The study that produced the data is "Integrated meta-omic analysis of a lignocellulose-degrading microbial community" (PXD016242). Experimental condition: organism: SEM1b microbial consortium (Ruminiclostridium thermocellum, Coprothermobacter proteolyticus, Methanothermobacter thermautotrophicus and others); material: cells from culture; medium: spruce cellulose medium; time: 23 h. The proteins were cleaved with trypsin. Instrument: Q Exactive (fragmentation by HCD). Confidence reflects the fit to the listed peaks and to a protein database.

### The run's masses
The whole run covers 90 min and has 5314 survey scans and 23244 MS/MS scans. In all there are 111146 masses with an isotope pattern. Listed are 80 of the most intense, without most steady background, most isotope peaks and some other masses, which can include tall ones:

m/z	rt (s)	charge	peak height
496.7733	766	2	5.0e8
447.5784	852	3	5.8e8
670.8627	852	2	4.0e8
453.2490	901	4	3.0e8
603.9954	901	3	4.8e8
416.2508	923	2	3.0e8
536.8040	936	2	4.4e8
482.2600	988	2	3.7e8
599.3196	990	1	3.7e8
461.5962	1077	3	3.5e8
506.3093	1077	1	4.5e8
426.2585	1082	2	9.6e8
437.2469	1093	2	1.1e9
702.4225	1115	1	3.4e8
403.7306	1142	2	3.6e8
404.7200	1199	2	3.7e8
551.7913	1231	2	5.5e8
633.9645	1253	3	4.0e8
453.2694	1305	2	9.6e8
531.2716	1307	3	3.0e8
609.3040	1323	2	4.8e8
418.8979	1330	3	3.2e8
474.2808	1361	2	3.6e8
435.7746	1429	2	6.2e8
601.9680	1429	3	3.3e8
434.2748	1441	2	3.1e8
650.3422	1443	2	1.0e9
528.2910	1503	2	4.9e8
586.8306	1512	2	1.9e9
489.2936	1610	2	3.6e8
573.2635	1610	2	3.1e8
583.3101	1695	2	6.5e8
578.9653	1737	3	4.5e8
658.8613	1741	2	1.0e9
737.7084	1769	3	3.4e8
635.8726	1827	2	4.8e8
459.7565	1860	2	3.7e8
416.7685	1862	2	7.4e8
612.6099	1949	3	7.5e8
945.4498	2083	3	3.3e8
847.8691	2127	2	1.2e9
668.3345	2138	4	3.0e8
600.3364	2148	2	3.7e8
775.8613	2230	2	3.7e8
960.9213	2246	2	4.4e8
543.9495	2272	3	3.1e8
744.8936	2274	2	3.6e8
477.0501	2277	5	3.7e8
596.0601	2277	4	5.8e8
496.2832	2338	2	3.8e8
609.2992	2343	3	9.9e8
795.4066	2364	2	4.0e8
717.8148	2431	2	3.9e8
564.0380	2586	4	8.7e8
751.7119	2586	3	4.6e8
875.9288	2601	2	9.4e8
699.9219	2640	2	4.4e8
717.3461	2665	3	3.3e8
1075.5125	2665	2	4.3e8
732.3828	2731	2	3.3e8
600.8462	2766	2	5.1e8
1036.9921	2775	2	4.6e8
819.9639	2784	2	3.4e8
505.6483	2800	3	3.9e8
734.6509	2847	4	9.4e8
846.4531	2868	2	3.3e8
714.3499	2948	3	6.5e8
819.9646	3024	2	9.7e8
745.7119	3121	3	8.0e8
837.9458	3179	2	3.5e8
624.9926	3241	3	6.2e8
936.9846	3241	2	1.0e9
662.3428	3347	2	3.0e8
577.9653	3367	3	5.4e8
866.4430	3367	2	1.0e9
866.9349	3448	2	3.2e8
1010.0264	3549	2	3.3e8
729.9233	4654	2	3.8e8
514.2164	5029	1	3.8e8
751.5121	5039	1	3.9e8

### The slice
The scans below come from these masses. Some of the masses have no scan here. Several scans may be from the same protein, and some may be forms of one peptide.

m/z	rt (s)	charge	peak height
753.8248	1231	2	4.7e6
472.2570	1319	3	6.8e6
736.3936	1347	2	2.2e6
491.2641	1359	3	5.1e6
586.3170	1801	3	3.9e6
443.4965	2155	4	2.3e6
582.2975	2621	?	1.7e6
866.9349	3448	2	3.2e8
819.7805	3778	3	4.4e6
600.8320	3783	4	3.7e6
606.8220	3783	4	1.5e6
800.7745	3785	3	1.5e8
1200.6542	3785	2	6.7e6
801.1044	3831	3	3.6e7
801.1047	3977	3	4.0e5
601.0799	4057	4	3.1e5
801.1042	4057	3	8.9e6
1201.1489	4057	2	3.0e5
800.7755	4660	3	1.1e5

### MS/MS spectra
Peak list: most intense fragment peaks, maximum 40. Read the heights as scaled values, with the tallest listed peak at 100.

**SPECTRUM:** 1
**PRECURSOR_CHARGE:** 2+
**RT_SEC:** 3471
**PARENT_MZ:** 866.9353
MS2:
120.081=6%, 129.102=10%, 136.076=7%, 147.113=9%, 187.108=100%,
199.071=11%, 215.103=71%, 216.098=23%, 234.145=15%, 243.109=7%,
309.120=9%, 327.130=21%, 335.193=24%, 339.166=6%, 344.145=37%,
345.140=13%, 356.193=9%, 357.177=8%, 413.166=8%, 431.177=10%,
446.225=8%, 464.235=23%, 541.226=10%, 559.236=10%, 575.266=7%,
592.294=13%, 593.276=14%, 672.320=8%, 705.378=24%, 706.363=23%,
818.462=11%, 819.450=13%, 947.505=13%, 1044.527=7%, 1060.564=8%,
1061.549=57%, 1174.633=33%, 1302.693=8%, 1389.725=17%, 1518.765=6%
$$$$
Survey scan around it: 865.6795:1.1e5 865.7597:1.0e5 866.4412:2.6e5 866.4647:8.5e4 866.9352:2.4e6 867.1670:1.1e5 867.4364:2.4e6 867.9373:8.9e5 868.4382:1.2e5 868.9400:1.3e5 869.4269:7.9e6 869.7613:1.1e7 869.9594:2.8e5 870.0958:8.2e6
Assigned peaks: 129.10 y1-18, 147.11 y1, 187.11 a2, 215.10 b2, 216.10 internal-SQ, 234.15 y2, 327.13 internal-ESQ-18, 335.19 y3, 344.15 b3, 345.14 internal-ESQ, 356.19 internal-QIN, 357.18 internal-INQ(deam), 413.17 b4-18, 431.18 b4, 446.23 y4-18, 464.24 y4, 541.23 b5-18, 559.24 b5, 575.27 y5-17, 592.29 y5, 672.32 b6, 705.38 y6, 818.46 y7, 947.51 y8, 1044.53 y9-17, 1061.55 y9, 1174.63 y10, 1302.69 y11, 1389.73 y12, 1518.77 y13
Ranking:
* DVESQINQ(deam)ILQETSK 0.55
* DVESQINQILQ(deam)ETSK 0.40
The site of the modification is ambiguous.

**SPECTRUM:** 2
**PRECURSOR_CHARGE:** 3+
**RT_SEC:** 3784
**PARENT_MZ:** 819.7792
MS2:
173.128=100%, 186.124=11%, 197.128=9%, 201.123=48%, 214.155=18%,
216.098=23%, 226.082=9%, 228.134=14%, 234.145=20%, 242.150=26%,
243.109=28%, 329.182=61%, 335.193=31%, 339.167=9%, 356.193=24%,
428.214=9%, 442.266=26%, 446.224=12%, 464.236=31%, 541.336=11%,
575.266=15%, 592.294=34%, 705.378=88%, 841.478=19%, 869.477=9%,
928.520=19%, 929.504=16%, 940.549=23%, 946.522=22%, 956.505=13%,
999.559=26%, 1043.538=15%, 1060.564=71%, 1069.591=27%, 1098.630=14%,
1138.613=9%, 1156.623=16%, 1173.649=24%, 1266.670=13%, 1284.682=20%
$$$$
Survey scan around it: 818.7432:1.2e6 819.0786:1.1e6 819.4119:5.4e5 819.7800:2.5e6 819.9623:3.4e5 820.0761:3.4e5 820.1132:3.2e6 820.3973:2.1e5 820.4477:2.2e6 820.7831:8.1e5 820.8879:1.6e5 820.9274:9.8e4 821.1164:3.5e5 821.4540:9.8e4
Assigned peaks: 173.13 a2, 201.12 b2, 214.16 internal-QI-28, 216.10 internal-SQ, 228.13 internal-VQ, 234.15 y2, 242.15 internal-QI, 243.11 internal-NQ, 329.18 b3, 335.19 y3, 356.19 internal-QIN, 442.27 b4, 446.22 y4-18, 464.24 y4, 541.34 b5, 575.27 y5-17, 592.29 y5, 705.38 y6, 841.48 b7, 940.55 b8, 946.52 y8, 1043.54 y9-17, 1060.56 y9, 1069.59 b9, 1138.61 b10-18, 1156.62 b10, 1173.65 y10, 1266.67 b11-18, 1284.68 b11
Ranking:
* TVQIVK(cam)DVESQINQILQETSK 0.65
* TVQIVKD(cam)VESQINQILQETSK 0.10
The site of the modification is ambiguous.

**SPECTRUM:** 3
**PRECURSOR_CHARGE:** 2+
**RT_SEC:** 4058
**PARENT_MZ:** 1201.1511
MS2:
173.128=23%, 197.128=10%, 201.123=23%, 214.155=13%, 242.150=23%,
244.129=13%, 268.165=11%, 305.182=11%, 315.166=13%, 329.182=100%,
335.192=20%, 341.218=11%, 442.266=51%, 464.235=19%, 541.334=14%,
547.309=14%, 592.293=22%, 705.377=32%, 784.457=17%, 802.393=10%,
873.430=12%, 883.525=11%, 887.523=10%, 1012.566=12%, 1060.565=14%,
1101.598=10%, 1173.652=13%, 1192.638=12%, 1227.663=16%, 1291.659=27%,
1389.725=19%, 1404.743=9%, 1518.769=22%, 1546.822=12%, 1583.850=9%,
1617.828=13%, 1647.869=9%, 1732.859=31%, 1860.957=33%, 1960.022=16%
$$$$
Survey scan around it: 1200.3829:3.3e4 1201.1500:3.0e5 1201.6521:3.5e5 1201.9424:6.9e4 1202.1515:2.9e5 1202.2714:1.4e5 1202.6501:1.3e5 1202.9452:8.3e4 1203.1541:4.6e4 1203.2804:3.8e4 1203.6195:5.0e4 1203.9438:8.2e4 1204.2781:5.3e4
Assigned peaks: 173.13 a2, 201.12 b2, 214.16 internal-QI-28, 242.15 internal-QI, 244.13 internal-KD, 329.18 b3, 335.19 y3, 341.22 internal-VQI, 442.27 b4, 464.24 y4, 541.33 b5, 592.29 y5, 705.38 y6, 784.46 b7, 883.53 b8, 1012.57 b9, 1060.57 y9, 1173.65 y10, 1192.64 parent-17^2+, 1389.73 y12, 1518.77 y13, 1617.83 y14, 1732.86 y15, 1860.96 y16, 1960.02 y17
Ranking:
* TVQIVKDVESQ(deam)INQILQETSK 0.90

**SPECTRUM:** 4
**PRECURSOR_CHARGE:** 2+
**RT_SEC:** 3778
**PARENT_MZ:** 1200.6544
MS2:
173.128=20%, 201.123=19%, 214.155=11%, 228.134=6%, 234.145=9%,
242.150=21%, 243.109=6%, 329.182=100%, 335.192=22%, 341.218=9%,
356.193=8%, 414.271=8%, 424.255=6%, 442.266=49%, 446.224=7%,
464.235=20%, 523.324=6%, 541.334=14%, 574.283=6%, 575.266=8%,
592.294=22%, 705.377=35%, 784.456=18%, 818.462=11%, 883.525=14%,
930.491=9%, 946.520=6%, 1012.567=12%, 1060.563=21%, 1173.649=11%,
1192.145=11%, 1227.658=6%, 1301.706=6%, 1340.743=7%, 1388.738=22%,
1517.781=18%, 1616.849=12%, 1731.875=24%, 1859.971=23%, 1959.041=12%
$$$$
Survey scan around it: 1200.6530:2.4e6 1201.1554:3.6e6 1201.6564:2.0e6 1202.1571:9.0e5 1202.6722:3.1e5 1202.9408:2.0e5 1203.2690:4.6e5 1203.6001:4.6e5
Relative to scan 3, this peptide measures about 0.99 Da lighter. Shared peaks include that scan's b8, b9, y3, y4, y5, y6, y9 and y10. Shifted by that mass: scan 3's y12 to 1388.74, y13 to 1517.78, y14 to 1616.85, y15 to 1731.88, y16 to 1859.97.
Assigned peaks: 173.13 a2, 201.12 b2, 214.16 internal-QI-28, 228.13 internal-VQ, 234.15 y2, 242.15 internal-QI, 243.11 internal-NQ, 329.18 b3, 335.19 y3, 341.22 internal-VQI, 356.19 internal-QIN, 414.27 a4, 424.26 b4-18, 442.27 b4, 446.22 y4-18, 464.24 y4, 523.32 b5-18, 541.33 b5, 574.28 y5-18, 575.27 y5-17, 592.29 y5, 705.38 y6, 784.46 b7, 818.46 y7, 883.53 b8, 930.49 y16^2+, 946.52 y8, 1012.57 b9, 1060.56 y9, 1173.65 y10, 1192.15 parent-17^2+, 1227.66 b11, 1301.71 y11, 1340.74 b12, 1388.74 y12, 1517.78 y13, 1616.85 y14, 1731.88 y15, 1859.97 y16, 1959.04 y17
Ranking:
* TVQIVKDVESQINQILQETSK 0.99

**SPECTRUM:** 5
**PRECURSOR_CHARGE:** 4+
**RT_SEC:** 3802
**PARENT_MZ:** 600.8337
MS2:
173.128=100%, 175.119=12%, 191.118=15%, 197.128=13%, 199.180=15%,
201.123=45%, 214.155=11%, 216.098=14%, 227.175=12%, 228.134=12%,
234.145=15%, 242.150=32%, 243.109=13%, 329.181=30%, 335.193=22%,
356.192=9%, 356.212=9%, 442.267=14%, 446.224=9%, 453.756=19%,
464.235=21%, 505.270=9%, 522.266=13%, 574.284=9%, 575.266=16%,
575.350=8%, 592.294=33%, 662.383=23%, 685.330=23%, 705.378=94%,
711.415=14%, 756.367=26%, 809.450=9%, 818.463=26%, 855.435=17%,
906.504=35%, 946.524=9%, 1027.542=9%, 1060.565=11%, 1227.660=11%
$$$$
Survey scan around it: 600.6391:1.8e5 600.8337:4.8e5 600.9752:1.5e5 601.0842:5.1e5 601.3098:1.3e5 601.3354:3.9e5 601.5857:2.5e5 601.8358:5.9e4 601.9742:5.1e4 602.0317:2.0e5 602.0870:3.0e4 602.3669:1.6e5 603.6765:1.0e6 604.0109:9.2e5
Same neutral mass as scan 4, in a different charge state and at about the same time. The peaks in common include that scan's y2, y3, y4, y5, y6, y7, y8 and y9.
Assigned peaks: 173.13 a2, 199.18 internal-IL-28, 201.12 b2, 214.16 internal-QI-28, 216.10 internal-SQ, 227.18 internal-IL, 228.13 internal-VQ, 234.15 y2, 242.15 internal-QI, 243.11 internal-NQ, 329.18 b3, 335.19 y3, 356.19 internal-QIN, 442.27 b4, 446.22 y4-18, 464.24 y4, 574.28 y5-18, 575.27 y5-17, 592.29 y5, 705.38 y6, 818.46 y7, 946.52 y8, 1060.57 y9, 1227.66 b11
Ranking:
* TVQIVKDVESQINQILQETSK 0.99

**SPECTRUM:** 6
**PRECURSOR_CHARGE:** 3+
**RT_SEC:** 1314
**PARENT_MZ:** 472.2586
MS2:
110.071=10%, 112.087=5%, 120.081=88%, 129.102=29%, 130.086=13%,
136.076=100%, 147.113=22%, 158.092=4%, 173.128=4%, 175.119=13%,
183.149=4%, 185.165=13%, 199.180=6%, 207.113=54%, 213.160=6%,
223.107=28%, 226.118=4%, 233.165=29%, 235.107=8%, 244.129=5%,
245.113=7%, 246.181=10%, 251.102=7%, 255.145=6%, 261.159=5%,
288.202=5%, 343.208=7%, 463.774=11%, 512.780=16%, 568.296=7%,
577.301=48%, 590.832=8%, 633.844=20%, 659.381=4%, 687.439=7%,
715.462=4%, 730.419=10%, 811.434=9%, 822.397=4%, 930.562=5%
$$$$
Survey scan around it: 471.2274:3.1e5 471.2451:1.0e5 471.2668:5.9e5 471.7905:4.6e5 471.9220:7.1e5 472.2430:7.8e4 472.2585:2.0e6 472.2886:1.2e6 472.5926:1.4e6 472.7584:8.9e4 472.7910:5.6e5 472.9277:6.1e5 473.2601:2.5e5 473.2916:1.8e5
Assigned peaks: 129.10 y1-18, 130.09 y1-17, 136.08 Imm-Y, 147.11 y1, 207.11 a2, 235.11 b2, 246.18 y2, 590.83 y10^2+, 687.44 y6, 930.56 y8
Ranking:
* AYSYDKTVQIVK 0.90

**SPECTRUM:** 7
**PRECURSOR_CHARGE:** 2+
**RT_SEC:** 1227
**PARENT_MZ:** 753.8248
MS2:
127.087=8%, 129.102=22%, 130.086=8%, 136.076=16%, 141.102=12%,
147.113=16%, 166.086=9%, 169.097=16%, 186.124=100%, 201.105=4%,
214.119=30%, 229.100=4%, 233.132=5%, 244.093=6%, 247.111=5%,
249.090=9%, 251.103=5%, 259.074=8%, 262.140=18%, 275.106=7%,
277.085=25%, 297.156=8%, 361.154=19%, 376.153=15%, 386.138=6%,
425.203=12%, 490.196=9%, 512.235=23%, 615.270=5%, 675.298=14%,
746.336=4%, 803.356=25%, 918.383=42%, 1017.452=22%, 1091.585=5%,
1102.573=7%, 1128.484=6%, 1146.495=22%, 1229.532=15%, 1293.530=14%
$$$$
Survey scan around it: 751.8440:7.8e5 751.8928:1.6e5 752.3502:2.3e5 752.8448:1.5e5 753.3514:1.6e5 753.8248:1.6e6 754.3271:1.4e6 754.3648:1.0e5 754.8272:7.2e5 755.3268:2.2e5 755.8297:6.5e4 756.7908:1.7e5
Assigned peaks: 129.10 y1-18, 130.09 y1-17, 136.08 Imm-Y, 147.11 y1, 186.12 a2, 214.12 b2, 244.09 internal-DGA, 247.11 internal-VM(ox), 249.09 internal-M(ox)E-28, 251.10 internal-YS, 259.07 internal-M(ox)E-18, 262.14 y2, 277.09 internal-M(ox)E, 297.16 b3-64, 361.15 b3, 376.15 internal-VM(ox)E, 425.20 y3, 490.20 b4, 512.24 y4, 675.30 y5, 746.34 y6, 803.36 y7, 918.38 y8, 1017.45 y9, 1128.48 y10-18, 1146.50 y10, 1229.53 y11-64, 1293.53 y11
Ranking:
* NVM(ox)EVDGAYSYDK 0.99

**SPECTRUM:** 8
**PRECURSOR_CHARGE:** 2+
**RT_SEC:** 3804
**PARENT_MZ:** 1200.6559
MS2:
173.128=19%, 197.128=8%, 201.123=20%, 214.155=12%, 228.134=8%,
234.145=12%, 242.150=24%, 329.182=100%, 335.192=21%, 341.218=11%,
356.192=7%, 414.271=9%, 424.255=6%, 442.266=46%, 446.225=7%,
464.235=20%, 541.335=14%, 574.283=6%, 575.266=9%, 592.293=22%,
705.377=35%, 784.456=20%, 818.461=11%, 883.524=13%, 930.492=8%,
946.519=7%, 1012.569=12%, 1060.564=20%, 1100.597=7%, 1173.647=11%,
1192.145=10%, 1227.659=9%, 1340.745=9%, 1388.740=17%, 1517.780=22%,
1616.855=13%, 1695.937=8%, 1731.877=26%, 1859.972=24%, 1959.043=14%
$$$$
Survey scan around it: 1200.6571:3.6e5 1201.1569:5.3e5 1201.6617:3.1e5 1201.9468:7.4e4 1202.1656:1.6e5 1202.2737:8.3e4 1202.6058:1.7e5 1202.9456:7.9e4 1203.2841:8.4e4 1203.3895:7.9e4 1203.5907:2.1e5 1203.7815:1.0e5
The same precursor as scan 4 and at about the same time. Recurring here: that scan's y10, y12, y13, y14, y15, y16, y16^2+ and y17.
Assigned peaks: 173.13 a2, 201.12 b2, 214.16 internal-QI-28, 228.13 internal-VQ, 234.15 y2, 242.15 internal-QI, 329.18 b3, 335.19 y3, 341.22 internal-VQI, 356.19 internal-QIN, 414.27 a4, 424.26 b4-18, 442.27 b4, 446.23 y4-18, 464.24 y4, 541.34 b5, 574.28 y5-18, 575.27 y5-17, 592.29 y5, 705.38 y6, 784.46 b7, 818.46 y7, 883.52 b8, 930.49 y16^2+, 946.52 y8, 1012.57 b9, 1060.56 y9, 1100.60 y19^2+, 1173.65 y10, 1192.15 parent-17^2+, 1227.66 b11, 1340.75 b12, 1388.74 y12, 1517.78 y13, 1616.86 y14, 1695.94 b15, 1731.88 y15, 1859.97 y16, 1959.04 y17
Ranking:
* TVQIVKDVESQINQILQETSK 0.99

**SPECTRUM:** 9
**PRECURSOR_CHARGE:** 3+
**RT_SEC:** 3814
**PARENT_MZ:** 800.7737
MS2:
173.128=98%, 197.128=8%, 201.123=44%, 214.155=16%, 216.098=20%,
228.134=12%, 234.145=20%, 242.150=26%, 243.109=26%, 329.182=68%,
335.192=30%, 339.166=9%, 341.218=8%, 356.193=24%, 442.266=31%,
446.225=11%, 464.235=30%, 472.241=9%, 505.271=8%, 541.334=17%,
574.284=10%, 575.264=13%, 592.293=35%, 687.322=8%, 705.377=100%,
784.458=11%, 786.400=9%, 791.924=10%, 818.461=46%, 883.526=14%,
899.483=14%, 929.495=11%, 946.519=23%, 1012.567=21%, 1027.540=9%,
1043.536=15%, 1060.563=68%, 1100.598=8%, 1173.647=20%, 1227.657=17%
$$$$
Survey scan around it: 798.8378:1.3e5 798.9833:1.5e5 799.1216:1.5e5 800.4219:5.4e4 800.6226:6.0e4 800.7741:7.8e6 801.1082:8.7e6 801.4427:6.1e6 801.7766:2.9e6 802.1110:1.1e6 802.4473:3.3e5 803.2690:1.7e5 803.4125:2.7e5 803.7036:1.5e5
Same neutral mass as scan 8, at another charge and at about the same time. Shared peaks include scan 8's y4, y5, y6, y7, y8, y9, y10 and y19^2+.
Assigned peaks: 173.13 a2, 201.12 b2, 214.16 internal-QI-28, 216.10 internal-SQ, 228.13 internal-VQ, 234.15 y2, 242.15 internal-QI, 243.11 internal-NQ, 329.18 b3, 335.19 y3, 341.22 internal-VQI, 356.19 internal-QIN, 442.27 b4, 446.23 y4-18, 464.24 y4, 472.24 internal-KDVE, 541.33 b5, 574.28 y5-18, 575.26 y5-17, 592.29 y5, 705.38 y6, 784.46 b7, 791.92 b14^2+, 818.46 y7, 883.53 b8, 929.50 y8-17, 946.52 y8, 1012.57 b9, 1043.54 y9-17, 1060.56 y9, 1100.60 y19^2+, 1173.65 y10, 1227.66 b11
Ranking:
* TVQIVKDVESQINQILQETSK 0.99

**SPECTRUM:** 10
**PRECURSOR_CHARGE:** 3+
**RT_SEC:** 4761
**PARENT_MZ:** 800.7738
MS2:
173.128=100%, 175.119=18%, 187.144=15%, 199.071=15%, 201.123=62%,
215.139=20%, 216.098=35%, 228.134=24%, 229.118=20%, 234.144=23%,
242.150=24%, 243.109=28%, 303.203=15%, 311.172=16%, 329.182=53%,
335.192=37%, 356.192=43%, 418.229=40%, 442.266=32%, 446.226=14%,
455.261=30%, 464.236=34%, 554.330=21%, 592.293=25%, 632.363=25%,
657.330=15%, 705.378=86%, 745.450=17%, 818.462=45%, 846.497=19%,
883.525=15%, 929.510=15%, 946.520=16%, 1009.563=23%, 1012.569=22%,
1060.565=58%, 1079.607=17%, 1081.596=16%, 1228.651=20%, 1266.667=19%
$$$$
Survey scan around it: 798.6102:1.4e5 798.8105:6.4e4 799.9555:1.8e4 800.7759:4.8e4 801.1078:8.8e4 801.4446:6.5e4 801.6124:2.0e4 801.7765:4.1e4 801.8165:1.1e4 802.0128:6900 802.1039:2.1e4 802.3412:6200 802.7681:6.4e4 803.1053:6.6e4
Same precursor as scan 9, but 16 min later. Shared peaks include scan 9's y2, y3, y4, y5, y6, y7, y8 and y9.
Assigned peaks: 173.13 a2, 201.12 b2, 216.10 internal-SQ, 228.13 internal-VQ, 229.12 internal-VE, 234.14 y2, 242.15 internal-QI, 243.11 internal-NQ, 311.17 b3-18, 329.18 b3, 335.19 y3, 356.19 internal-QIN, 442.27 b4, 446.23 y4-18, 464.24 y4, 592.29 y5, 705.38 y6, 818.46 y7, 883.53 b8, 946.52 y8, 1012.57 b9, 1060.57 y9, 1081.60 b10-18
Ranking:
* TVQIVKDVESQINQILQETSK 0.99

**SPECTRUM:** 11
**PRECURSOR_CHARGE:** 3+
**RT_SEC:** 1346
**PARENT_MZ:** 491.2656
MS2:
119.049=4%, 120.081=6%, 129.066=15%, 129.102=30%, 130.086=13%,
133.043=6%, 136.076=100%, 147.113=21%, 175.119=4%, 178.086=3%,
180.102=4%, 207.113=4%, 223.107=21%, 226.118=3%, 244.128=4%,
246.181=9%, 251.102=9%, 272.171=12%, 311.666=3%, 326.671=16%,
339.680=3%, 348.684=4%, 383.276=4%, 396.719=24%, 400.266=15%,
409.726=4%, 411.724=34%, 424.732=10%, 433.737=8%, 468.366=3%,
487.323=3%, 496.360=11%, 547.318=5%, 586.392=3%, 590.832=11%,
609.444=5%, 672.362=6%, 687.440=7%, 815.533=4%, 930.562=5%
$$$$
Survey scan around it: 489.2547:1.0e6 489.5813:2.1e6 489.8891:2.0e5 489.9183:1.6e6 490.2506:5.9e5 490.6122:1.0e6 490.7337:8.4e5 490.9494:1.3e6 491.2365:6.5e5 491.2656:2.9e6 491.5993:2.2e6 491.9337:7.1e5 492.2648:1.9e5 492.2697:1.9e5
Compared with scan 6, the neutral mass is about 57.02 Da heavier. Recurring here: scan 6's y1, y2, y6, y8 and y10^2+.
Assigned peaks: 129.07 b2, 129.10 y1-18, 130.09 y1-17, 136.08 Imm-Y, 147.11 y1, 223.11 internal-YS-28, 244.13 internal-DK, 246.18 y2, 251.10 internal-YS, 487.32 y4, 547.32 y9^2+, 586.39 y5, 590.83 y10^2+, 672.36 y11^2+, 687.44 y6, 815.53 y7, 930.56 y8
Ranking:
* GAYSYDKTVQIVK 0.99

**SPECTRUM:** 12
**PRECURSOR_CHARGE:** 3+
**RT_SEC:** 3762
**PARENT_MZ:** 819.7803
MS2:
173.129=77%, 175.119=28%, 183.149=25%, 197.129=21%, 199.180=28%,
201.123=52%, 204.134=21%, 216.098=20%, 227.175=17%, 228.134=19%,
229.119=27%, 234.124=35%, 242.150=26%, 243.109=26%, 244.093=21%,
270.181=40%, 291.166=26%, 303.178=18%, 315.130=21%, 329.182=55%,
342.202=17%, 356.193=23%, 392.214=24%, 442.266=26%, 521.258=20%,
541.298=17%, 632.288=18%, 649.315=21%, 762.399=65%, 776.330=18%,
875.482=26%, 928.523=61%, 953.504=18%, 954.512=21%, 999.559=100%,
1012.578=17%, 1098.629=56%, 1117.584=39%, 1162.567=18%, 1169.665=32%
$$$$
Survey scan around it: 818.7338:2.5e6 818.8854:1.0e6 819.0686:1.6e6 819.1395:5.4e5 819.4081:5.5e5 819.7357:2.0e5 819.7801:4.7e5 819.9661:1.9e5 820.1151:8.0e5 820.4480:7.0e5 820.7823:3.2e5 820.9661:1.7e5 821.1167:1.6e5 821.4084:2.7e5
Assigned peaks: no assignments
Ranking: unknown

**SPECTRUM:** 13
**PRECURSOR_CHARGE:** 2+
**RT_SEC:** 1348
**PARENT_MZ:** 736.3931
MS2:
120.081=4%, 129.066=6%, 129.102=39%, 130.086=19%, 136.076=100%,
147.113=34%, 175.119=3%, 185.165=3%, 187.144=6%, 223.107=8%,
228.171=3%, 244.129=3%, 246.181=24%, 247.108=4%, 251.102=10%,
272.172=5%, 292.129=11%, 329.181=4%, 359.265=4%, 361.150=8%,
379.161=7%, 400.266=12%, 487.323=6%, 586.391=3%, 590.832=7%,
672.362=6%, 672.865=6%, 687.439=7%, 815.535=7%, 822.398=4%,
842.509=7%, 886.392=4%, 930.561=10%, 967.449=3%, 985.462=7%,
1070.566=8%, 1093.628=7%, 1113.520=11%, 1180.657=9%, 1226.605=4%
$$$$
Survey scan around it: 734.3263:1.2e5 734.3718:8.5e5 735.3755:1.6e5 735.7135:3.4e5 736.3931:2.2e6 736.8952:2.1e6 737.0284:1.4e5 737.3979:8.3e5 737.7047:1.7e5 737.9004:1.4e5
Same neutral mass as scan 11, at another charge and at about the same time. Shared peaks include that scan's y2, y4, y5, y6, y7, y8, y10^2+ and y11^2+.
Assigned peaks: 129.07 b2, 129.10 y1-18, 130.09 y1-17, 136.08 Imm-Y, 147.11 y1, 223.11 internal-YS-28, 228.17 y2-18, 244.13 internal-DK, 246.18 y2, 251.10 internal-YS, 292.13 b3, 329.18 internal-TVQ, 359.27 y3, 361.15 b4-18, 379.16 b4, 487.32 y4, 586.39 y5, 590.83 y10^2+, 672.36 y11^2+, 672.87 y11^2+ 13C, 687.44 y6, 815.54 y7, 886.39 b8, 930.56 y8, 967.45 b9-18, 985.46 b9, 1093.63 y9, 1113.52 b10, 1180.66 y10, 1226.61 b11
Ranking:
* GAYSYDKTVQIVK 0.99

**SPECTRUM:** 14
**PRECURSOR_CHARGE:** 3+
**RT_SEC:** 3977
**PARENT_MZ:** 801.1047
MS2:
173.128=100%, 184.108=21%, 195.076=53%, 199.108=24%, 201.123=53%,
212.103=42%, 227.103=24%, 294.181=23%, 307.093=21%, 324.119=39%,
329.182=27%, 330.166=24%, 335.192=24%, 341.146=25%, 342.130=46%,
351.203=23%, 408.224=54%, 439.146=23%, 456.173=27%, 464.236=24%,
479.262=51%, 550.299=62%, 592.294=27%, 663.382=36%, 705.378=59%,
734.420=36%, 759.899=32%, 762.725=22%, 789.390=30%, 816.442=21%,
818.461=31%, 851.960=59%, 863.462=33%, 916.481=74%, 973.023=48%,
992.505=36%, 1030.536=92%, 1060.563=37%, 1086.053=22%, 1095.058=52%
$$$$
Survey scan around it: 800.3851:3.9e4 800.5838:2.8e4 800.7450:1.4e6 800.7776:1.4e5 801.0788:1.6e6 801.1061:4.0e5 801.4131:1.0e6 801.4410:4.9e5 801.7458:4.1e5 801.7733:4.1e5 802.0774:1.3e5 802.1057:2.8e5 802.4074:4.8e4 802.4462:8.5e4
Assigned peaks: 173.13 a2, 201.12 b2, 329.18 b3, 335.19 y3, 464.24 y4, 550.30 b10^2+, 592.29 y5, 705.38 y6, 818.46 y7, 1060.56 y9
Ranking:
* TVQIVKDVESQINQILQETSK picked at isotope +1 0.80
* TVQIVKDVESQ(deam)INQILQETSK 0.05
Deamidation and a 13C precursor both add about 1 Da.

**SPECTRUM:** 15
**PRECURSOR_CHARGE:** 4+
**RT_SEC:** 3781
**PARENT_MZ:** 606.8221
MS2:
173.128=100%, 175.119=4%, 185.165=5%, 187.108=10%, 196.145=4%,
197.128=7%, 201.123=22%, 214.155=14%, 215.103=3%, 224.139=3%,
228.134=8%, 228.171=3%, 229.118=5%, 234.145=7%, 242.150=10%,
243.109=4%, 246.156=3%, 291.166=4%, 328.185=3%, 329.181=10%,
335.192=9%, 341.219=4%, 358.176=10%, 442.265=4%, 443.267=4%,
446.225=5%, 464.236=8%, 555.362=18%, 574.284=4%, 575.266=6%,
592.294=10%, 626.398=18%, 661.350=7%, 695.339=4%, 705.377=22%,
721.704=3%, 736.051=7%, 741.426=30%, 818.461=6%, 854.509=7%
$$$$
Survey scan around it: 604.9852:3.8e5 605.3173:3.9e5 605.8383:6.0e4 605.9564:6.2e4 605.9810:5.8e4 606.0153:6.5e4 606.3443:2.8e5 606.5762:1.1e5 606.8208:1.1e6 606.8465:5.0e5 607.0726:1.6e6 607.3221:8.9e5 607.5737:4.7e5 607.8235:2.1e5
Assigned peaks: 173.13 a2, 187.11 internal-DV-28, 201.12 b2, 214.16 internal-QI-28, 215.10 internal-DV, 228.13 internal-VQ, 228.17 internal-VK, 234.15 y2, 242.15 internal-QI, 243.11 internal-NQ, 329.18 b3, 335.19 y3, 341.22 internal-VQI, 442.27 b4, 446.23 y4-18, 464.24 y4, 574.28 y5-18, 575.27 y5-17, 592.29 y5, 705.38 y6, 818.46 y7
Ranking:
* TVQIVKDVESQINQILQETSK and an aluminium ion in place of three protons (+23.958 Da), position not fixed by the fragments 0.40

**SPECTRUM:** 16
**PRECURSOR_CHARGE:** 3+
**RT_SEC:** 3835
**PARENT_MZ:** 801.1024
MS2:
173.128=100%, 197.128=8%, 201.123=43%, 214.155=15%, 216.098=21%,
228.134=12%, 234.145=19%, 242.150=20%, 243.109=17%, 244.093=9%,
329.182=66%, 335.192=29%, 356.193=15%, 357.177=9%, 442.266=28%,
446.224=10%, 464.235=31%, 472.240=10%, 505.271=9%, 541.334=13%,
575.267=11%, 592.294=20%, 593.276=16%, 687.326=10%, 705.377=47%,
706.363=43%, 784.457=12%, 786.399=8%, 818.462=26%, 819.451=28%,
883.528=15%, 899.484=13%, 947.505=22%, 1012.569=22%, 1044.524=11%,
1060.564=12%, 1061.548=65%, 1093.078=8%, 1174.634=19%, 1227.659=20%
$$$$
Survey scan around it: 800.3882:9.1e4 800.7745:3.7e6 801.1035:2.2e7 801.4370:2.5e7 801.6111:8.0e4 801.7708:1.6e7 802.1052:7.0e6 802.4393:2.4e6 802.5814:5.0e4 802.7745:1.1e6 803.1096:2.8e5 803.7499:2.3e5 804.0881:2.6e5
Same neutral mass as scan 3, in a different charge state, but 4 min earlier. A modification may sit on another residue here, which would move the fragments between the two sites. The peaks in common include scan 3's b5, b7, b8, b9, y3, y4, y5 and y6.
Assigned peaks: 173.13 a2, 201.12 b2, 214.16 internal-QI-28, 216.10 internal-SQ, 228.13 internal-VQ, 234.15 y2, 242.15 internal-QI, 244.09 internal-NQ(deam), 329.18 b3, 335.19 y3, 356.19 internal-QIN, 357.18 internal-INQ(deam), 442.27 b4, 446.22 y4-18, 464.24 y4, 472.24 internal-KDVE, 541.33 b5, 575.27 y5-17, 592.29 y5, 705.38 y6, 784.46 b7, 818.46 y7, 883.53 b8, 947.51 y8, 1012.57 b9, 1044.52 y9-17, 1061.55 y9, 1174.63 y10, 1227.66 b11
Ranking:
* TVQIVKDVESQINQ(deam)ILQETSK 0.70
* TVQIVKDVESQINQILQ(deam)ETSK 0.25
The site of the modification is ambiguous.

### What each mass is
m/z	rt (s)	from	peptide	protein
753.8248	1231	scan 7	NVM(ox)EVDGAYSYDK	Extracellular solute-binding protein family 1 (A3DE73)
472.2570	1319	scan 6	AYSYDKTVQIVK	Extracellular solute-binding protein family 1 (A3DE73)
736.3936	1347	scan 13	GAYSYDKTVQIVK	Extracellular solute-binding protein family 1 (A3DE73)
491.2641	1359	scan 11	GAYSYDKTVQIVK	Extracellular solute-binding protein family 1 (A3DE73)
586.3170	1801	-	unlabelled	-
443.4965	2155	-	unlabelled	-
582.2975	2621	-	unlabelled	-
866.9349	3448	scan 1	DVESQINQ(deam)ILQETSK (site uncertain)	Extracellular solute-binding protein family 1 (A3DE73)
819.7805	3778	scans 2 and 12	TVQIVK(cam)DVESQINQILQETSK (uncertain)	Extracellular solute-binding protein family 1 (A3DE73), if the peptide is right
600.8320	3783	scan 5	TVQIVKDVESQINQILQETSK	Extracellular solute-binding protein family 1 (A3DE73)
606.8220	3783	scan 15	TVQIVKDVESQINQILQETSK with an aluminium ion in place of three protons (+23.958 Da); the site is not settled (only a guess)	Extracellular solute-binding protein family 1 (A3DE73), if the peptide is right
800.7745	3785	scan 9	TVQIVKDVESQINQILQETSK	Extracellular solute-binding protein family 1 (A3DE73)
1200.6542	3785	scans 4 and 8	TVQIVKDVESQINQILQETSK	Extracellular solute-binding protein family 1 (A3DE73)
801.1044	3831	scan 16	TVQIVKDVESQINQ(deam)ILQETSK (site uncertain)	Extracellular solute-binding protein family 1 (A3DE73)
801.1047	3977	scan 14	TVQIVKDVESQINQILQETSK picked at isotope +1 (uncertain)	Extracellular solute-binding protein family 1 (A3DE73)
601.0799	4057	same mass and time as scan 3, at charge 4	TVQIVKDVESQ(deam)INQILQETSK	Extracellular solute-binding protein family 1 (A3DE73)
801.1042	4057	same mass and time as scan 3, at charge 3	TVQIVKDVESQ(deam)INQILQETSK	Extracellular solute-binding protein family 1 (A3DE73)
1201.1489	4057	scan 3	TVQIVKDVESQ(deam)INQILQETSK	Extracellular solute-binding protein family 1 (A3DE73)
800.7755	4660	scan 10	TVQIVKDVESQINQILQETSK	Extracellular solute-binding protein family 1 (A3DE73)

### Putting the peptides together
- Scans 1, 3, 4, 5, 6, 7, 8, 9, 10, 11, 13, 14 and 16: 5 peptides of Extracellular solute-binding protein family 1 (Cthe_1020, A3DE73, Acetivibrio thermocellus). These scans cover residues 426-459 of its 459 residues. Scans 2 and 15 may belong here too.